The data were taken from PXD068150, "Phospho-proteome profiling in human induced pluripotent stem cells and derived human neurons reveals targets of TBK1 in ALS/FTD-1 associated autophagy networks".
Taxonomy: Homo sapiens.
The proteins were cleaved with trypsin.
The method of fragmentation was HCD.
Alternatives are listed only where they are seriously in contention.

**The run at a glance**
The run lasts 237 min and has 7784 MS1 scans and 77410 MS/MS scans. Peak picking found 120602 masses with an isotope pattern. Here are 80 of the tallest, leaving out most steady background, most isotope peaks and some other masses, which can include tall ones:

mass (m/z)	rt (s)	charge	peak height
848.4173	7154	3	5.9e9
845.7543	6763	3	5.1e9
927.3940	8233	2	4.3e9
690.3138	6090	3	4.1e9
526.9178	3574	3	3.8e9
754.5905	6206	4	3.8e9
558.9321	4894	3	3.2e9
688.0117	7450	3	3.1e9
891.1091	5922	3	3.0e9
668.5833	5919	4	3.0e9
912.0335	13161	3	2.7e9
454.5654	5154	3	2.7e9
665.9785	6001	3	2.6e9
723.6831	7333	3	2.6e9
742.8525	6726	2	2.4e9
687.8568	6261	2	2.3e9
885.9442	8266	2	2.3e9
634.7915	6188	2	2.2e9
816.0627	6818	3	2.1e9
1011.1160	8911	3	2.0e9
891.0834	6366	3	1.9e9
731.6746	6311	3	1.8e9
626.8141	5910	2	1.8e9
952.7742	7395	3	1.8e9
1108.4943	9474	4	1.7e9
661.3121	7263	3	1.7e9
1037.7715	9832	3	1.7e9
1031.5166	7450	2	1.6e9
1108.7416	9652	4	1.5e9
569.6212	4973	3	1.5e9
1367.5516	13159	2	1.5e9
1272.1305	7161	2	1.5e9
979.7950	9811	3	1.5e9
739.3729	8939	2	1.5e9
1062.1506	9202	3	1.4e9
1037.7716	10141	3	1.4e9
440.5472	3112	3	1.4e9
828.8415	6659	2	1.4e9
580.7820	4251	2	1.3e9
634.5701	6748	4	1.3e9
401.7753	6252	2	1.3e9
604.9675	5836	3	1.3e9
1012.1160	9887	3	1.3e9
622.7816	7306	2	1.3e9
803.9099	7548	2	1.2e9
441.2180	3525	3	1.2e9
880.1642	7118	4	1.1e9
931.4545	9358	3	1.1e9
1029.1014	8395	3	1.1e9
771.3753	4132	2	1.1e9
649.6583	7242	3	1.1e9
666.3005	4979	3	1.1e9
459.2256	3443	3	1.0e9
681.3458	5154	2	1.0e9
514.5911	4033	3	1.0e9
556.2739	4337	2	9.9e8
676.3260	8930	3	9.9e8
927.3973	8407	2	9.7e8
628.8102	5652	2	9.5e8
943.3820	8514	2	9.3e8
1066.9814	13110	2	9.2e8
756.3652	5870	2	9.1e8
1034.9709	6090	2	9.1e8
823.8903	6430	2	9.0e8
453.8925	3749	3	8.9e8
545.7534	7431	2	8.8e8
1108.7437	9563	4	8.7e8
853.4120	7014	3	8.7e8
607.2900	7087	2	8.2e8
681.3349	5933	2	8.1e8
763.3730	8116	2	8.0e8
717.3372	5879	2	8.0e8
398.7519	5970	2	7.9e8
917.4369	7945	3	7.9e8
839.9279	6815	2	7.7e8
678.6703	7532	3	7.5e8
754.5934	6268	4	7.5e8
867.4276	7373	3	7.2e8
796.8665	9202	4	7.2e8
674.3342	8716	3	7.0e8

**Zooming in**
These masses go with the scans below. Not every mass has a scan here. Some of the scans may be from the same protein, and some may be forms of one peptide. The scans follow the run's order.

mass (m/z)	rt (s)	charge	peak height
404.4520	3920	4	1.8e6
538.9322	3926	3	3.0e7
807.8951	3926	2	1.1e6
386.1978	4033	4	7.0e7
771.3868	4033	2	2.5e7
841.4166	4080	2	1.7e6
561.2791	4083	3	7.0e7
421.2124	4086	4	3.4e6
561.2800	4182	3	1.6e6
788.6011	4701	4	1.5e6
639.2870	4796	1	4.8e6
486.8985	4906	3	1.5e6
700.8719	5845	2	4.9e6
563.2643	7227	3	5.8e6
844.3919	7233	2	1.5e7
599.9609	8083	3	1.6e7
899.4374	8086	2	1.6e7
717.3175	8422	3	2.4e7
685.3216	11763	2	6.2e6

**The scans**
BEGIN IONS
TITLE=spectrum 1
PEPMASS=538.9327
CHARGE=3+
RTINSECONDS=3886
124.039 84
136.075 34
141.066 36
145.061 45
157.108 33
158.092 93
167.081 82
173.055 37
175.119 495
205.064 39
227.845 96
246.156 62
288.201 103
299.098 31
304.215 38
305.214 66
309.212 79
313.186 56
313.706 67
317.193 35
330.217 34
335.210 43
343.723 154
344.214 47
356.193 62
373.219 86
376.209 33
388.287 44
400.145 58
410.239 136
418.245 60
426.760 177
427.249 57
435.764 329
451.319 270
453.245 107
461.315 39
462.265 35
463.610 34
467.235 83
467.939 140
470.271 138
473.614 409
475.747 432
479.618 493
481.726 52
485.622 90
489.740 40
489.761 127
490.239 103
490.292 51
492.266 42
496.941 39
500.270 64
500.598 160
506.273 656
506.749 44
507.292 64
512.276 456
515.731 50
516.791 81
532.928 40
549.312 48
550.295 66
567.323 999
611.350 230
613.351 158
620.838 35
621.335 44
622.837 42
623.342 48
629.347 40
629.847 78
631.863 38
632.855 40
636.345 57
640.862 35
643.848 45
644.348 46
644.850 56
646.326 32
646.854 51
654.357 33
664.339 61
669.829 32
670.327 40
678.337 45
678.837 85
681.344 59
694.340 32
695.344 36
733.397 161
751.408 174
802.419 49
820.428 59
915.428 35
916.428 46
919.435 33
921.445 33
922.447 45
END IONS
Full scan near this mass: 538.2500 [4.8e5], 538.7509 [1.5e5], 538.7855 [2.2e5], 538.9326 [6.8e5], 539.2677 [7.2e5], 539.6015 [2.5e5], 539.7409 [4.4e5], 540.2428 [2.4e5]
Hits:
1. (tmtpro)-RRS(ph)PS(ph)PPPTR, 0.99
Peak annotations: y1 (175.119), y3 (373.219), y4 (470.271), y5 (567.323), b1 (461.315), b2(2+) (309.212), y1-18 (157.108), y1-17 (158.092), y3-17 (356.193), y4-17 (453.245), y5-18 (549.312), y5-17 (550.295), y6-98 (636.345), y7-98 (733.397), b3-98(2+) (343.723), b5-98(2+) (475.747), b5-18(2+) (515.731), prec-98(3+) (506.273), prec-18(3+) (532.928), cleaved tag (305.214)

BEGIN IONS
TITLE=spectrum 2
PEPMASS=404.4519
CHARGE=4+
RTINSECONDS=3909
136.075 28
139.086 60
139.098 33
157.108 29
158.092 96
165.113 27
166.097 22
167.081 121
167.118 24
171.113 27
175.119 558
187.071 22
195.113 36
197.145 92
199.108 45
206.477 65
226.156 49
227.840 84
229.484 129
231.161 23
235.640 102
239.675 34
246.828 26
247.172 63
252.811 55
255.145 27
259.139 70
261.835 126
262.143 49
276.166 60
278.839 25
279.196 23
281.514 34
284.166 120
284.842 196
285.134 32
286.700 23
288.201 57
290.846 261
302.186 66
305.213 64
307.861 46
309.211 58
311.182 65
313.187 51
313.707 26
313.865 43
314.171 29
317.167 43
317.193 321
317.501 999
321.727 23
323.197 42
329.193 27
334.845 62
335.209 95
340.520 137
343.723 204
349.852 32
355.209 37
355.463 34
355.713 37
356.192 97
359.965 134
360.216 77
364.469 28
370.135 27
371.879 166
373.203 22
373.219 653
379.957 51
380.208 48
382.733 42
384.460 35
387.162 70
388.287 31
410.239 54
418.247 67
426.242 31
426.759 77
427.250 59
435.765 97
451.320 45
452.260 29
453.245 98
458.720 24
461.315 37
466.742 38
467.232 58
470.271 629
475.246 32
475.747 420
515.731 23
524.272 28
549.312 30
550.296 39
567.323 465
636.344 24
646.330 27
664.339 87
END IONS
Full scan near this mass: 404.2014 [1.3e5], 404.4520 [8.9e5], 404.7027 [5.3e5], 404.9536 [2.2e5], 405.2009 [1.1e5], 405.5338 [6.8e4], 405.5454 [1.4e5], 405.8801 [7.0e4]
The same neutral mass as scan 1, in a different charge state and at about the same time. The peaks in common include that scan's b1, b2(2+), y1, y3, y4 and y5.
Hits:
1. (tmtpro)-RRS(ph)PS(ph)PPPTR, 0.99
Peak annotations: y1 (175.119), y2 (276.166), y3 (373.219), y4 (470.271), y4(2+) (235.640), y5 (567.323), y5(2+) (284.166), b1 (461.315), b1(2+) (231.161), b2(2+) (309.211), b2(3+) (206.477), b3(3+) (262.143), y1-18 (157.108), y1-17 (158.092), y2-17 (259.139), y3-18 (355.209), y3-17 (356.192), y4-18 (452.260), y4-17 (453.245), y5-18 (549.312), y5-17 (550.296), y6-98 (636.344), b3-98(2+) (343.723), b5-98(2+) (475.747), b5-18(2+) (515.731), b6-98(2+) (524.272), prec-98(4+) (379.957), internal-PP-28 (167.118), internal-PT-28 (171.113), internal-PP (195.113), internal-PT (199.108), cleaved tag (305.213), prec-98(4+)+i (380.208)

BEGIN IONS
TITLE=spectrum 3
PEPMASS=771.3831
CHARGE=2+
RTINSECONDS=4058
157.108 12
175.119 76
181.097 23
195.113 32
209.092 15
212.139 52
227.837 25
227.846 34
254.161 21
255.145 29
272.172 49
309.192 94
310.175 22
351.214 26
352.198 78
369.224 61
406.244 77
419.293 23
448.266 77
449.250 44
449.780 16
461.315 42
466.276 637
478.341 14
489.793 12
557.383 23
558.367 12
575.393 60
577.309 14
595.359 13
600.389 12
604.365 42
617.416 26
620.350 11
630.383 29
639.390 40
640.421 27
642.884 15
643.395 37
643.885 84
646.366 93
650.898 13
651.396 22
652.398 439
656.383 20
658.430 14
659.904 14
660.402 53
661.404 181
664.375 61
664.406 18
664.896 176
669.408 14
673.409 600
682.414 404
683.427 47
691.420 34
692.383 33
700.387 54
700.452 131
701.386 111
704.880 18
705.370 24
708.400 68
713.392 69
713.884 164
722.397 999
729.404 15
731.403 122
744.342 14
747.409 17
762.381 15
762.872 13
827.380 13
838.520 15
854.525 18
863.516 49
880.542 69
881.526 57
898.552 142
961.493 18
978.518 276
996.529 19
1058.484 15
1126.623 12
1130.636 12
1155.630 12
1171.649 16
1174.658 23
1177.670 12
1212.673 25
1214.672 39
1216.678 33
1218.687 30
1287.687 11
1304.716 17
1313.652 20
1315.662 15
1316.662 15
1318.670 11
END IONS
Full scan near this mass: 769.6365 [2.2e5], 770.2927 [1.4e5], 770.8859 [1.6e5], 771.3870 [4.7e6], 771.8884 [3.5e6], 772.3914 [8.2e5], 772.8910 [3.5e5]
Hits:
1. (tmtpro)-RRT(ph)PT(ph)PPPR, 0.90
Peak annotations: y1 (175.119), y2 (272.172), y3 (369.224), y4 (466.276), y6 (744.342), b1 (461.315), b2 (617.416), y1-18 (157.108), y2-18 (254.161), y2-17 (255.145), y3-18 (351.214), y3-17 (352.198), y4-18 (448.266), y4-17 (449.250), y6-98 (646.366), y7-98 (827.380), b2-17 (600.389), b3-98 (700.452), b5-98 (978.518), b5-18 (1058.484), prec-98(2+) (722.397), prec-18(2+) (762.381), prec-17(2+) (762.872)

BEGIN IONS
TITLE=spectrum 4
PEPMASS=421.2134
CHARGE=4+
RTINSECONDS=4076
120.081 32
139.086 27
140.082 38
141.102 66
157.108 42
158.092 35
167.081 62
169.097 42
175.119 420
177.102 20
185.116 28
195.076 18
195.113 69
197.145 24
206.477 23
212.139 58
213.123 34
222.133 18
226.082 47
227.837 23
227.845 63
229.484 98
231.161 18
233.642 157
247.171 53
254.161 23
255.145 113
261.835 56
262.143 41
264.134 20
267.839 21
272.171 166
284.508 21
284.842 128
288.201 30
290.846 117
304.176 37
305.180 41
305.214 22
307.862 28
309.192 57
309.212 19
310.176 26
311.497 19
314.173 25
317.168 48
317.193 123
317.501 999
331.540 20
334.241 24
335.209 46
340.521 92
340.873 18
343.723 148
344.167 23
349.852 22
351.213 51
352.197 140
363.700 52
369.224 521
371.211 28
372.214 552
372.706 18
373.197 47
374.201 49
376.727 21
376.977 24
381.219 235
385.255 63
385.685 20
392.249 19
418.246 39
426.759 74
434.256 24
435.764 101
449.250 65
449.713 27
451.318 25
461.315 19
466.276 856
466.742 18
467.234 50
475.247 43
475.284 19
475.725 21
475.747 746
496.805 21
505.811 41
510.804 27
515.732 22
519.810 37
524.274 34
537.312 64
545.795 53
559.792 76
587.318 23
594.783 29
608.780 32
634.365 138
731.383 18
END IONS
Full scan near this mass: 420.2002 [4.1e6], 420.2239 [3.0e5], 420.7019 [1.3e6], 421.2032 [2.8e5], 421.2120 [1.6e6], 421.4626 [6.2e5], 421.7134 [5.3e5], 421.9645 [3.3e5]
Hits:
1. (tmtpro)-RRS(ph)PS(ph)PAPPPR, 0.99
Peak annotations: y1 (175.119), y2 (272.171), y3 (369.224), y3(2+) (185.116), y4 (466.276), y4(2+) (233.642), y5 (537.312), y6 (634.365), y8(2+) (449.713), b1 (461.315), b1(2+) (231.161), b2(2+) (309.212), b2(3+) (206.477), b3(3+) (262.143), b7(2+) (608.780), y1-18 (157.108), y1-17 (158.092), y2-18 (254.161), y2-17 (255.145), y3-18 (351.213), y3-17 (352.197), y4-17 (449.250), b3-98(2+) (343.723), b4-98(2+) (392.249), b5-98(2+) (475.747), b5-18(2+) (515.732), b6-98(2+) (524.274), b7-98(2+) (559.792), internal-PA-28 (141.102), internal-PA (169.097), internal-PP (195.113), cleaved tag (305.214)

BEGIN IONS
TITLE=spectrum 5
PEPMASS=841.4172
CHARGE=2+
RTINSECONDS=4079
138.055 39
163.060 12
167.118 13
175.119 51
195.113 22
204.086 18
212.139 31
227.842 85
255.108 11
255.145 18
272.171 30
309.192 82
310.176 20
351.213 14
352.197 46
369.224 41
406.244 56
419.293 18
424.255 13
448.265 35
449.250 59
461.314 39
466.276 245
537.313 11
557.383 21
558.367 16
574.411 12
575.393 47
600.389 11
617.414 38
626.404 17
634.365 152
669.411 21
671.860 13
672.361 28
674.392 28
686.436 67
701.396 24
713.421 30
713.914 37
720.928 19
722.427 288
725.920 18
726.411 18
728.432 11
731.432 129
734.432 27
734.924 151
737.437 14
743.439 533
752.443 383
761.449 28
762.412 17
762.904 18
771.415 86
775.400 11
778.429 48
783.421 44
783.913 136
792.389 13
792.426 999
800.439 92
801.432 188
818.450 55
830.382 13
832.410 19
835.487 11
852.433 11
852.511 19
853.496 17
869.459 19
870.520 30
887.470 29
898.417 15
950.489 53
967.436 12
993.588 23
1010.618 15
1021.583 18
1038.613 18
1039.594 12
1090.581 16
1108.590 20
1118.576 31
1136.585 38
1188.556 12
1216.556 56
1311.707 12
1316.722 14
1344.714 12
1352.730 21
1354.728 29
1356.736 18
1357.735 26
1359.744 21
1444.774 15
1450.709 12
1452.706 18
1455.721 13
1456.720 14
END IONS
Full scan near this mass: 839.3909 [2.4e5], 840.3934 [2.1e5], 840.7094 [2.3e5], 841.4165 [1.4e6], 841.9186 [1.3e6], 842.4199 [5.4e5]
The same neutral mass as scan 4, at another charge and at about the same time. The peaks in common include scan 4's b1, y1, y2, y3, y4, y5 and y6.
Hits:
1. (tmtpro)-RRS(ph)PS(ph)PAPPPR, 0.99
Peak annotations: y1 (175.119), y2 (272.171), y3 (369.224), y4 (466.276), y5 (537.313), y6 (634.365), y8 (898.417), b1 (461.314), b2 (617.414), b7 (1216.556), y2-17 (255.145), y3-18 (351.213), y3-17 (352.197), y4-18 (448.265), y4-17 (449.250), y8-98 (800.439), y9-98 (967.436), b2-17 (600.389), b3-98 (686.436), b5-98 (950.489), b7-98 (1118.576), a7 (1188.556), prec-98(2+) (792.426), prec-18(2+) (832.410)

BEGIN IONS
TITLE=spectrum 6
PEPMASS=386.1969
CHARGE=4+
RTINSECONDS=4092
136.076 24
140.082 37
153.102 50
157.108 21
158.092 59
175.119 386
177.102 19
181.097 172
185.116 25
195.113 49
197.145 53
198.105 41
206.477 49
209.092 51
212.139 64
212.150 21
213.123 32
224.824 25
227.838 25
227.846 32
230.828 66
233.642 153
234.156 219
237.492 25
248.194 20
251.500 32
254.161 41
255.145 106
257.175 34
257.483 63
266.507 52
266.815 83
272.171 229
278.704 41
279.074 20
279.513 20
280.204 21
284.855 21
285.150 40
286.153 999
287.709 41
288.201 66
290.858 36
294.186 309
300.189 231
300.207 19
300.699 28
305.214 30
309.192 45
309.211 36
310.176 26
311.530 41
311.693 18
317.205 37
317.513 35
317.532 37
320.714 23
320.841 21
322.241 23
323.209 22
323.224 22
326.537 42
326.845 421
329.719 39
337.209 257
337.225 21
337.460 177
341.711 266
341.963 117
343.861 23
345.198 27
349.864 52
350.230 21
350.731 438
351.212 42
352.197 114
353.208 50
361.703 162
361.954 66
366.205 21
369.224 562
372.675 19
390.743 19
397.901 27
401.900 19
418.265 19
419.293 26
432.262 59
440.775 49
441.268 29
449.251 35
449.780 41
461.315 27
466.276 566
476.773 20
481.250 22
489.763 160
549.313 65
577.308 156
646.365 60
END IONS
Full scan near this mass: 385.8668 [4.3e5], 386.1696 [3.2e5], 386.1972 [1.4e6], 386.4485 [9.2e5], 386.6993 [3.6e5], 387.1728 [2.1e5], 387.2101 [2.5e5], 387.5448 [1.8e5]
Same neutral mass as scan 3, in a different charge state. Shared peaks include scan 3's b1, y1, y2, y3 and y4.
Hits:
1. (tmtpro)-RRT(ph)PT(ph)PPPR, 0.99
Peak annotations: y1 (175.119), y2 (272.171), y3 (369.224), y3(2+) (185.116), y4 (466.276), y4(2+) (233.642), y6(2+) (372.675), b1 (461.315), b2(2+) (309.211), b2(3+) (206.477), b3(3+) (266.815), y1-18 (157.108), y1-17 (158.092), y2-18 (254.161), y2-17 (255.145), y3-18 (351.212), y3-17 (352.197), y4-17 (449.251), y5-98 (549.313), y6-98 (646.365), b2-18(2+) (300.207), b2-17(2+) (300.699), b3-98(2+) (350.731), b5-98(2+) (489.763), prec-98(4+) (361.703), cleaved tag (305.214), prec-98(4+)+i (361.954)

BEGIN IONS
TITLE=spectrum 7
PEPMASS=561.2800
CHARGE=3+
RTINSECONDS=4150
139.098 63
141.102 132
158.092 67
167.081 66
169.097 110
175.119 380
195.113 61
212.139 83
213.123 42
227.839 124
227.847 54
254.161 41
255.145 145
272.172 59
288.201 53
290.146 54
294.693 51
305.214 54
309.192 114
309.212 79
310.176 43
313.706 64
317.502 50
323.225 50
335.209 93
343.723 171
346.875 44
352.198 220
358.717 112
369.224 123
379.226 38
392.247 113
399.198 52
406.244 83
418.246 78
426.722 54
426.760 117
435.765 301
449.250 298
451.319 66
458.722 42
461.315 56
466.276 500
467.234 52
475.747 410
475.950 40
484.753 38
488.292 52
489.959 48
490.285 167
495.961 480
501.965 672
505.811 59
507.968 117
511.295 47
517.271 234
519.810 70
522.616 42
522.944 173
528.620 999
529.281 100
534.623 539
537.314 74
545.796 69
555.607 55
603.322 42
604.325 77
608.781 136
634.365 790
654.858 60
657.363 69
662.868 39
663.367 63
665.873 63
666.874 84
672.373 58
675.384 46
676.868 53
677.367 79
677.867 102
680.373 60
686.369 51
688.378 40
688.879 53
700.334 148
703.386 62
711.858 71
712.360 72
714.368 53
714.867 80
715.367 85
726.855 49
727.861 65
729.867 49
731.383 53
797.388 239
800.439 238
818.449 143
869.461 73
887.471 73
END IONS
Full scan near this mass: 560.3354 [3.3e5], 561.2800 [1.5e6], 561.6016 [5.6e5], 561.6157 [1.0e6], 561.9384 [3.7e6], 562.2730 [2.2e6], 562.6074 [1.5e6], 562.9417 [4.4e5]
The same neutral mass as scan 5, at another charge. Recurring here: scan 5's b1, y1, y2, y3, y4, y5 and y6.
Hits:
1. (tmtpro)-RRS(ph)PS(ph)PAPPPR, 0.99
Peak annotations: y1 (175.119), y2 (272.172), y3 (369.224), y4 (466.276), y5 (537.314), y6 (634.365), b1 (461.315), b2(2+) (309.212), b7(2+) (608.781), y1-17 (158.092), y2-18 (254.161), y2-17 (255.145), y3-17 (352.198), y4-17 (449.250), y7-98 (703.386), y8-98 (800.439), b3-98(2+) (343.723), b4-98(2+) (392.247), b5-98(2+) (475.747), prec-98(3+) (528.620), prec-17(3+) (555.607), cleaved tag (305.214)

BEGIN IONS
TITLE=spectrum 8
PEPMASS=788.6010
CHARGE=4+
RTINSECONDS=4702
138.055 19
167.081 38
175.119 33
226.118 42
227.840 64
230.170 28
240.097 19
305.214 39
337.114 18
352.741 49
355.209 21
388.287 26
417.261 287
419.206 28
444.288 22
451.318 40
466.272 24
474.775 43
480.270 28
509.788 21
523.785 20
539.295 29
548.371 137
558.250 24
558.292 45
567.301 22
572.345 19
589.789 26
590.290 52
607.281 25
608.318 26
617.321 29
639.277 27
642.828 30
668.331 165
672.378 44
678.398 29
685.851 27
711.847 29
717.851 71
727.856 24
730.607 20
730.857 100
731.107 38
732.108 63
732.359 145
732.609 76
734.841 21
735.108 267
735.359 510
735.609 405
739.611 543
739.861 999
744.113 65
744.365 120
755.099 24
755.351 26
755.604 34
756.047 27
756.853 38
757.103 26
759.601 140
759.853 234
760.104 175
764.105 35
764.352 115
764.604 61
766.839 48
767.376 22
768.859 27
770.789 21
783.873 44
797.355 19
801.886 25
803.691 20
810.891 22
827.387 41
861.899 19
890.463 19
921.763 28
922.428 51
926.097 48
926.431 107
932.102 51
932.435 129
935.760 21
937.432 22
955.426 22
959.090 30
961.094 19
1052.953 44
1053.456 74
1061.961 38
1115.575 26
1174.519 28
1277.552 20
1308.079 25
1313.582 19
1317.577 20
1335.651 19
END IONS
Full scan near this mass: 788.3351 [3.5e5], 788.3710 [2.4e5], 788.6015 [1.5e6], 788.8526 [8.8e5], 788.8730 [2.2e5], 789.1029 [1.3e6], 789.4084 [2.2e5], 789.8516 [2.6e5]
Hits:
1. (tmtpro)-RQNQQSSSDSGSSS(ph)SS(ph)EDERPK(tmtpro), 0.45
2. (tmtpro)-RQNQQSSSDSGSSS(ph)S(ph)SEDERPK(tmtpro), 0.35
3. (tmtpro)-RQNQQSSSDSGSS(ph)SSS(ph)EDERPK(tmtpro), 0.05
These differ only in where the modification sits.
Peak annotations, assuming the first: y1 (451.318), y2 (548.371), y3(2+) (352.741), y4(2+) (417.261), y5(2+) (474.775), y6(2+) (539.295), b5(2+) (480.270), b6(2+) (523.785), b7(2+) (567.301), b9 (1335.651), b9(2+) (668.331), b10(2+) (711.847), b12(2+) (783.873), b13(2+) (827.387), y8-98(2+) (617.321), b2-17 (572.345), b7-18 (1115.575), b7-18(2+) (558.292), b14-98(2+) (861.899), prec-98(4+) (764.105), cleaved tag (305.214), prec-98(4+)+i (764.352), prec-98(4+)+2i (764.604)

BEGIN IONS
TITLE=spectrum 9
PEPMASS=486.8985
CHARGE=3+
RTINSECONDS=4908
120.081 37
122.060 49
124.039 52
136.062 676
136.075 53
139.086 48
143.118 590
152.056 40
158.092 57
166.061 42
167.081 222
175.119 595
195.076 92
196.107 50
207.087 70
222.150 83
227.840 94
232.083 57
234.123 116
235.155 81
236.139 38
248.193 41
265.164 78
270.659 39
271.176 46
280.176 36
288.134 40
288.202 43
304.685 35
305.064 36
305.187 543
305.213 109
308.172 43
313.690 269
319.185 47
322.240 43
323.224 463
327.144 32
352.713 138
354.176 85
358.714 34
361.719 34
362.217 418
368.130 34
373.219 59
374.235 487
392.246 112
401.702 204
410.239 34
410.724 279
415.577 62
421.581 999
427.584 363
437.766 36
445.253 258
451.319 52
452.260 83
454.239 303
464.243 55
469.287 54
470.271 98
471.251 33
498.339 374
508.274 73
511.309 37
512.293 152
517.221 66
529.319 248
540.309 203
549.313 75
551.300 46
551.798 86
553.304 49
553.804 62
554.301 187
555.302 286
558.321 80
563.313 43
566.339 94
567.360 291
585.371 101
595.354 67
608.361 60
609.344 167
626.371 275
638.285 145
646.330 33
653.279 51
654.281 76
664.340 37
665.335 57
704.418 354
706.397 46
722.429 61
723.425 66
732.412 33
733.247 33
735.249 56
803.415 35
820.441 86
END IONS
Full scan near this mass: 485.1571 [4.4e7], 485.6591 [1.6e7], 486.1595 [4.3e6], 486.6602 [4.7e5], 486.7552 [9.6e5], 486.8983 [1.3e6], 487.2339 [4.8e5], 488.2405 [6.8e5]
Hits:
1. (tmtpro)-S(ph)PS(ph)PPPTRR, 0.99
Peak annotations: y1 (175.119), y4 (529.319), y4(2+) (265.164), y5 (626.371), y5(2+) (313.690), y6 (723.425), y6(2+) (362.217), y1-17 (158.092), y4-18 (511.309), y4-17 (512.293), y5-18 (608.361), y5-17 (609.344), y5-18(2+) (304.685), y6-17 (706.397), y8-98(2+) (445.253), b3-98 (638.285), prec-98(3+) (454.239), internal-PPTR (452.260), internal-PPPTR (549.313), cleaved tag (305.213)

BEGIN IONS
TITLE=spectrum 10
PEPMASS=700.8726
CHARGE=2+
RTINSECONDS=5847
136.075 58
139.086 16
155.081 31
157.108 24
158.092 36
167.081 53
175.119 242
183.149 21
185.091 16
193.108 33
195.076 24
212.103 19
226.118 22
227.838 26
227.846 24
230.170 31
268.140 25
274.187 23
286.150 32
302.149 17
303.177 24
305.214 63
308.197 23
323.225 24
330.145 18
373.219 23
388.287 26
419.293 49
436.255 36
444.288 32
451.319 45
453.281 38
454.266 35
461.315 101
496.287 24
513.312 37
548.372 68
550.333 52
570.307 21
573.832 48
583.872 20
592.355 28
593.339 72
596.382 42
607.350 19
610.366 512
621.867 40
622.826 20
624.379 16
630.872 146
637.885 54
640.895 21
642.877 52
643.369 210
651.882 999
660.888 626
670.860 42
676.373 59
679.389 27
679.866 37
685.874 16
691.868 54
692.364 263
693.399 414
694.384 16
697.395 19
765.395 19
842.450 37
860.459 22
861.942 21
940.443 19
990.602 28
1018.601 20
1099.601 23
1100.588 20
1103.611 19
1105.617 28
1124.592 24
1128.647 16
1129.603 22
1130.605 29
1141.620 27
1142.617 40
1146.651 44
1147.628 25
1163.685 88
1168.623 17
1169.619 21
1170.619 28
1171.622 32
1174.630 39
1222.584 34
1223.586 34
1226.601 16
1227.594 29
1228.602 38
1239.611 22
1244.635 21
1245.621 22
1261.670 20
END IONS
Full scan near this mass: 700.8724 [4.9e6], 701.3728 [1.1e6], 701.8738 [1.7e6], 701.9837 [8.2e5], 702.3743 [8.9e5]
Hits:
1. (tmtpro)-RYS(ph)PPIQR, 0.99
Peak annotations: y1 (175.119), y2 (303.177), y4 (513.312), y5 (610.366), b1 (461.315), b2 (624.379), y1-18 (157.108), y1-17 (158.092), y2-17 (286.150), y4-17 (496.287), y5-17 (593.339), y6-98 (679.389), y7-98 (842.450), b2-17 (607.350), b3-98 (693.399), b7-98 (1128.647), a2 (596.382), prec-98(2+) (651.882), prec-18(2+) (691.868), prec-17(2+) (692.364), internal-PPI (308.197), internal-PPIQ (436.255), imm(Y) (136.075), cleaved tag (305.214)

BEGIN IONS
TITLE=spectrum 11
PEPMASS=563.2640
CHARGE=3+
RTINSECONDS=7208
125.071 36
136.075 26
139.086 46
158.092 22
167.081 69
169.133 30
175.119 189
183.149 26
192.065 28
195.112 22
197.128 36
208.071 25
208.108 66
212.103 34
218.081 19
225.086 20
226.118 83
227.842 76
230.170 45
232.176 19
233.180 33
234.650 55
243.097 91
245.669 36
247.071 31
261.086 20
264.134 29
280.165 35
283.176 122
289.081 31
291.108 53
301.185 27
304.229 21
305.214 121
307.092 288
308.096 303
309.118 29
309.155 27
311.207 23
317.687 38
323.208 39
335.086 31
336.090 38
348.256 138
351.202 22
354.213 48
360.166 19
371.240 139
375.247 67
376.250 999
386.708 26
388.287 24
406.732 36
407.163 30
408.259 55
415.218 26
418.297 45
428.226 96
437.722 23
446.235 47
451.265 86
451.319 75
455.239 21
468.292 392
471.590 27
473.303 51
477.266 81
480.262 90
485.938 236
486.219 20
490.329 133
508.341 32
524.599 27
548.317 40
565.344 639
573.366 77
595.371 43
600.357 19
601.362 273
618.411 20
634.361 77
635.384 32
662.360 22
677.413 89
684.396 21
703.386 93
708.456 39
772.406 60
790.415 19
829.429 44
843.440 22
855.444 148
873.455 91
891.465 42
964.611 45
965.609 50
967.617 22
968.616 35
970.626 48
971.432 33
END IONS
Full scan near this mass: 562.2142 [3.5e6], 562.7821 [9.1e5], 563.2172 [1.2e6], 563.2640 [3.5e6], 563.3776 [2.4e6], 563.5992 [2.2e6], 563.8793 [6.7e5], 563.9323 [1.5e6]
Hits:
1. (tmtpro)-APQTS(ph)SS(ph)PPPVR, 0.40
2. (tmtpro)-APQTSS(ph)S(ph)PPPVR, 0.35
3. (tmtpro)-APQT(ph)SSS(ph)PPPVR, 0.25
These differ only in where the modification sits.
Peak annotations, assuming the first: y1 (175.119), y3 (371.240), y4 (468.292), y4(2+) (234.650), y5 (565.344), y5(2+) (283.176), b1 (376.250), b2 (473.303), b3 (601.362), y1-17 (158.092), y3-17 (354.213), y4-17 (451.265), y5-17 (548.317), y6-98 (634.361), y6-98(2+) (317.687), b4-18 (684.396), a1 (348.256), a3 (573.366), internal-PV-28 (169.133), internal-PP (195.112), internal-PV (197.128), internal-PQ (226.118), cleaved tag (305.214)

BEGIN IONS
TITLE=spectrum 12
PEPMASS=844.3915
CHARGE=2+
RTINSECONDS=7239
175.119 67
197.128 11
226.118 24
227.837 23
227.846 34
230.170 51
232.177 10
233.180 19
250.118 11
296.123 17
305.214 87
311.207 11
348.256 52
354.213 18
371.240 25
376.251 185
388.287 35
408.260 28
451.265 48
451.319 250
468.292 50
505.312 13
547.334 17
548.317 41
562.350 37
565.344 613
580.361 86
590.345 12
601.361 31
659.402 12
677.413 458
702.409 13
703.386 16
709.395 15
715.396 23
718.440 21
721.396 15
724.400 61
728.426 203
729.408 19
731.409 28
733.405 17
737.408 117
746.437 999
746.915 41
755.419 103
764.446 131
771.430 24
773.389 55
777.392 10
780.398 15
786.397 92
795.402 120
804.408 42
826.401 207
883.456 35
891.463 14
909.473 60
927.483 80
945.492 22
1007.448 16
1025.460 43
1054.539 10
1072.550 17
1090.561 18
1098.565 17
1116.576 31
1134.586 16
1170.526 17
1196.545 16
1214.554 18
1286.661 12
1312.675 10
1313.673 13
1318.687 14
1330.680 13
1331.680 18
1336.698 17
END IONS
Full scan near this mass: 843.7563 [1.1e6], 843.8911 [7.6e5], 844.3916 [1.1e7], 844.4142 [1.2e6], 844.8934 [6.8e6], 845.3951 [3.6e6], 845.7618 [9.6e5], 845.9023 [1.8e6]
Hits:
1. (tmtpro)-APQTS(ph)SS(ph)PPPVR, 0.85
2. (tmtpro)-APQTS(ph)S(ph)SPPPVR, 0.10
These differ only in where the modification sits.
Peak annotations, assuming the first: y1 (175.119), y3 (371.240), y4 (468.292), y5 (565.344), b1 (376.251), b3 (601.361), b4 (702.409), y3-17 (354.213), y4-17 (451.265), y5-17 (548.317), y7-98 (721.396), y11-98 (1214.554), b5-98 (771.430), b7-98 (1025.460), a1 (348.256), prec-98(2+) (795.402), cleaved tag (305.214)

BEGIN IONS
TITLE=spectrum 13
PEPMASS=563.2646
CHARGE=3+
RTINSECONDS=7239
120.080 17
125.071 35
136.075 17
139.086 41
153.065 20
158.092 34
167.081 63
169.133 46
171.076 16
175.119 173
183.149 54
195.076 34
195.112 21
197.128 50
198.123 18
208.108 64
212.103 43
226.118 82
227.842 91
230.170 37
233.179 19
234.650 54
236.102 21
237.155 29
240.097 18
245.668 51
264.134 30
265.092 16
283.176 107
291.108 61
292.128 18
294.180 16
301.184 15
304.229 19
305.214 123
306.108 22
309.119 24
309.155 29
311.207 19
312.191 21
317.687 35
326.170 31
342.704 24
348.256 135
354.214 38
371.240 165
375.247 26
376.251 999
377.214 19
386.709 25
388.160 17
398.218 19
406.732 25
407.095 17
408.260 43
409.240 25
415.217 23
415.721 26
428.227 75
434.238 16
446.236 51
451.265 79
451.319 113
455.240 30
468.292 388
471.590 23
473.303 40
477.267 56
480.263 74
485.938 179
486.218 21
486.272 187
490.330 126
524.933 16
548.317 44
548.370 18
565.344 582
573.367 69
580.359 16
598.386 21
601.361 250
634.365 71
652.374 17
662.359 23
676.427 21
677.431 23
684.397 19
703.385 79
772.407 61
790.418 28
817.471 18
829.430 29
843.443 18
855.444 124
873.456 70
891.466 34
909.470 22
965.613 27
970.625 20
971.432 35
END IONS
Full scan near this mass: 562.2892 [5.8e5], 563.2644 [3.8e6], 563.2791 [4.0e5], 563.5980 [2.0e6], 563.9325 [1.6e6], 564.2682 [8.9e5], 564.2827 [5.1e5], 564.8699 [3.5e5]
Hits:
1. (tmtpro)-APQT(ph)SSS(ph)PPPVR, 0.45
2. (tmtpro)-APQTSS(ph)S(ph)PPPVR, 0.15
3. (tmtpro)-APQTS(ph)SS(ph)PPPVR, 0.15
4. (tmtpro)-APQT(ph)SS(ph)SPPPVR, 0.10
5. something else, 0.15
These differ only in where the modification sits.
Peak annotations, assuming the first: y1 (175.119), y3 (371.240), y4 (468.292), y4(2+) (234.650), y5 (565.344), y5(2+) (283.176), b1 (376.251), b2 (473.303), b3 (601.361), y1-17 (158.092), y3-17 (354.214), y4-17 (451.265), y5-17 (548.317), y6-98 (634.365), y6-98(2+) (317.687), b4-98 (684.397), a1 (348.256), a3 (573.367), internal-PV-28 (169.133), internal-PP (195.112), internal-PV (197.128), internal-PQ-28 (198.123), internal-PQ (226.118), internal-PPV (294.180), cleaved tag (305.214)

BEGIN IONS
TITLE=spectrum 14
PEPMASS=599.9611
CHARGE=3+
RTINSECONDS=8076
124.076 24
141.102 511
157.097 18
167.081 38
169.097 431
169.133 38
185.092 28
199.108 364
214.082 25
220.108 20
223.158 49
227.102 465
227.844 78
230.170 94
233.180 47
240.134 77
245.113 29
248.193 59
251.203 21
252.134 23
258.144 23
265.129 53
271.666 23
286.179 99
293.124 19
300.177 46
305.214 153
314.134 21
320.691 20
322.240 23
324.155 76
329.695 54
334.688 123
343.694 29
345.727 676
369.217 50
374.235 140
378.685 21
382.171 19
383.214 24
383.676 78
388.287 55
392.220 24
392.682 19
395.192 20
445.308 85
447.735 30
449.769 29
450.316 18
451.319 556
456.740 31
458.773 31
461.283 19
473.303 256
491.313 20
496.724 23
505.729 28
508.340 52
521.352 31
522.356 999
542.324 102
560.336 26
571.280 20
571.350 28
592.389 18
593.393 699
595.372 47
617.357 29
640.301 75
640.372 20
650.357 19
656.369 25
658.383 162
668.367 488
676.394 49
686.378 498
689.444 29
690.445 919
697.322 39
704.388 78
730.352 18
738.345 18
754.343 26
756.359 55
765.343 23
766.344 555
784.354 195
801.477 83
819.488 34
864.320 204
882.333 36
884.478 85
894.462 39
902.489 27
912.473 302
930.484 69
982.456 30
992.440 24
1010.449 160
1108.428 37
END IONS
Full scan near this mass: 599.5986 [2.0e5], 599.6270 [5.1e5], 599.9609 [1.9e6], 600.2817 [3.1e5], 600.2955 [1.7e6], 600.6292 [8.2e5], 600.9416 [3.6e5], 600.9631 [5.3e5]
Hits:
1. (tmtpro)-S(ph)VSGS(ph)PEPAAK(tmtpro), 0.85
2. (tmtpro)-S(ph)VS(ph)GSPEPAAK(tmtpro), 0.10
These differ only in where the modification sits.
Peak annotations, assuming the first: y1 (451.319), y2 (522.356), y3 (593.393), y4 (690.445), y4(2+) (345.727), y5 (819.488), y6(2+) (458.773), b2 (571.280), b5 (882.333), b7 (1108.428), y5-18 (801.477), y6-18(2+) (449.769), b2-98 (473.303), b3-98 (560.336), b3-18 (640.301), b4-98 (617.357), b4-18 (697.322), b5-98 (784.354), b5-18 (864.320), b7-98 (1010.449), internal-PA-28 (141.102), internal-PA (169.097), internal-PE-28 (199.108), internal-PE (227.102), internal-PAA (240.134), internal-PEP (324.155), internal-PEPA (395.192), cleaved tag (305.214)

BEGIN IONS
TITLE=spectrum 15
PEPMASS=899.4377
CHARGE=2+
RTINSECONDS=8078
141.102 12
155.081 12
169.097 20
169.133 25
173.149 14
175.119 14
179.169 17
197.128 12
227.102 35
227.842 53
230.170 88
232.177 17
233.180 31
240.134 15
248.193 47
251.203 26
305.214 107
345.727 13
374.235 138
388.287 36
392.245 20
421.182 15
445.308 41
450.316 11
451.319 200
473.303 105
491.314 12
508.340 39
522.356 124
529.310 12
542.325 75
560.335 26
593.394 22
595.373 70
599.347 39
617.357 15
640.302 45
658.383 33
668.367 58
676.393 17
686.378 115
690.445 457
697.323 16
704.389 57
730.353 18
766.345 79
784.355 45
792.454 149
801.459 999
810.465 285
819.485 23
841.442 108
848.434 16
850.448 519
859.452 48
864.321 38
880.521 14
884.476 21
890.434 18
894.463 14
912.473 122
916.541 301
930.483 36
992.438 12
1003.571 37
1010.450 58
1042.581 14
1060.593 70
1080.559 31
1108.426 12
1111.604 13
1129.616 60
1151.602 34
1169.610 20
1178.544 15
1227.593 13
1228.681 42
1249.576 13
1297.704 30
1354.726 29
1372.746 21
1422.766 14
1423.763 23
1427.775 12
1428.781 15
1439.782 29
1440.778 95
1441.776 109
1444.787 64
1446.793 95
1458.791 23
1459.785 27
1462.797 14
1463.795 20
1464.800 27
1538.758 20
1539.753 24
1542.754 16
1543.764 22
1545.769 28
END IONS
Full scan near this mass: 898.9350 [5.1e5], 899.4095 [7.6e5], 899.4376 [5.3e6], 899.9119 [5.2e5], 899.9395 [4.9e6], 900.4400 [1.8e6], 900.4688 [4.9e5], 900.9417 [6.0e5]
Same neutral mass as scan 14, at another charge and at about the same time. A modification may sit on another residue here, which would move the fragments between the two sites. Shared peaks include that scan's b7, y1, y2, y3, y4 and y5.
Hits:
1. (tmtpro)-S(ph)VS(ph)GSPEPAAK(tmtpro), 0.75
2. (tmtpro)-S(ph)VSGS(ph)PEPAAK(tmtpro), 0.20
These differ only in where the modification sits.
Peak annotations, assuming the first: y1 (451.319), y2 (522.356), y3 (593.394), y4 (690.445), y5 (819.485), y6 (916.541), y7 (1003.571), y8 (1060.593), y9 (1227.593), b7 (1108.426), y8-18 (1042.581), y9-98 (1129.616), y10-98 (1228.681), b2-98 (473.303), b3-98 (640.302), b4-98 (697.323), b5-98 (784.355), b5-18 (864.321), b7-98 (1010.450), b9-98 (1178.544), b10-98 (1249.576), prec-98(2+) (850.448), prec-18(2+) (890.434), internal-PAA (240.134), cleaved tag (305.214)

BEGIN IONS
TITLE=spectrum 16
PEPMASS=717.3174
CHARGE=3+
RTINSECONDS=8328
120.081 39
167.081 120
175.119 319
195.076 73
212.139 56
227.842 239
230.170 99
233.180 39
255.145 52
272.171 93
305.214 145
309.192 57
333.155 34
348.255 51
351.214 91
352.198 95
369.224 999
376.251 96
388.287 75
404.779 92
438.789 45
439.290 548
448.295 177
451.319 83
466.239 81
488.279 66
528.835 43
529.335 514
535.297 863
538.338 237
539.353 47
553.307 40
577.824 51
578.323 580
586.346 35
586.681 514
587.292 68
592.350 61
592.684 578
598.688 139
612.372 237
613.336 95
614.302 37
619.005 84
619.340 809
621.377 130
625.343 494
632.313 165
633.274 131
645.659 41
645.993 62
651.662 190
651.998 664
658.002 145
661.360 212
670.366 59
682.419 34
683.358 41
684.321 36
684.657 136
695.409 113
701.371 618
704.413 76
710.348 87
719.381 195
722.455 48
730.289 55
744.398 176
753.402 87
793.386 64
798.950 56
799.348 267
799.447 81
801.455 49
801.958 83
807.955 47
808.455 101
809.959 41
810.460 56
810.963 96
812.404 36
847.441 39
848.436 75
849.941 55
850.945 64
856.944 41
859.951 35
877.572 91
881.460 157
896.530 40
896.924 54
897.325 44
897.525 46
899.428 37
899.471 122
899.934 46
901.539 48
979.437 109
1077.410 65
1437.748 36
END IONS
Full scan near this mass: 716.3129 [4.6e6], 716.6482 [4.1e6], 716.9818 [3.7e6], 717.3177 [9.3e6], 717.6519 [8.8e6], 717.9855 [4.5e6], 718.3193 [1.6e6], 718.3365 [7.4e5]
Hits:
1. (tmtpro)-AK(tmtpro)S(ph)PT(ph)PS(ph)PS(ph)PPR, 0.99
Peak annotations: y1 (175.119), y2 (272.171), y3 (369.224), y5 (633.274), y7 (897.325), b1 (376.251), b2(2+) (404.779), b3(2+) (488.279), y2-17 (255.145), y3-18 (351.214), y3-17 (352.198), y5-98 (535.297), y7-98 (799.348), y9-98 (1077.410), b3-98 (877.572), b3-98(2+) (439.290), b5-98(2+) (578.323), b7-98(2+) (710.348), a1 (348.255), prec-98(3+) (684.657), cleaved tag (305.214)

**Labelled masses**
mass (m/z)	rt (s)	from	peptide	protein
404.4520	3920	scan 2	(tmtpro)-RRS(ph)PS(ph)PPPTR	SRRM1
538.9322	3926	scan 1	(tmtpro)-RRS(ph)PS(ph)PPPTR	SRRM1
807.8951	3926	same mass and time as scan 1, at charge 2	(tmtpro)-RRS(ph)PS(ph)PPPTR	SRRM1
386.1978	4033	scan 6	(tmtpro)-RRT(ph)PT(ph)PPPR	SRRM1
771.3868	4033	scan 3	(tmtpro)-RRT(ph)PT(ph)PPPR	SRRM1
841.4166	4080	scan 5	(tmtpro)-RRS(ph)PS(ph)PAPPPR	SRRM1
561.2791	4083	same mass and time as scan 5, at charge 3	(tmtpro)-RRS(ph)PS(ph)PAPPPR	SRRM1
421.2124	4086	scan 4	(tmtpro)-RRS(ph)PS(ph)PAPPPR	SRRM1
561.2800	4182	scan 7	(tmtpro)-RRS(ph)PS(ph)PAPPPR	SRRM1
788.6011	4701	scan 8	(tmtpro)-RQNQQSSSDSGSSS(ph)SS(ph)EDERPK(tmtpro) (site uncertain)	SRRM1
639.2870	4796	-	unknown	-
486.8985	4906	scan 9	(tmtpro)-S(ph)PS(ph)PPPTRR	SRRM1
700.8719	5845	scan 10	(tmtpro)-RYS(ph)PPIQR	SRRM1
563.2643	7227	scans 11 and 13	(tmtpro)-APQT(ph)SSS(ph)PPPVR (site uncertain)	SRRM1
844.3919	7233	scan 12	(tmtpro)-APQTS(ph)SS(ph)PPPVR (site uncertain)	SRRM1
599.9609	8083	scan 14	(tmtpro)-S(ph)VSGS(ph)PEPAAK(tmtpro) (site uncertain)	SRRM1
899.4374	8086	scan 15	(tmtpro)-S(ph)VS(ph)GSPEPAAK(tmtpro) (site uncertain)	SRRM1
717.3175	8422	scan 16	(tmtpro)-AK(tmtpro)S(ph)PT(ph)PS(ph)PS(ph)PPR	SRRM1
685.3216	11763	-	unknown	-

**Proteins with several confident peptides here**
- Scans 1, 2, 3, 4, 5, 6, 7, 8, 9, 10, 11, 12, 13, 14, 15 and 16: 9 peptides of Serine/arginine repetitive matrix protein 1 (SRRM1, Q8IYB3). These scans cover residues 487-508, 547-568, 570-578, 595-602, 690-701, 752-762 and 789-800 of its 904 residues.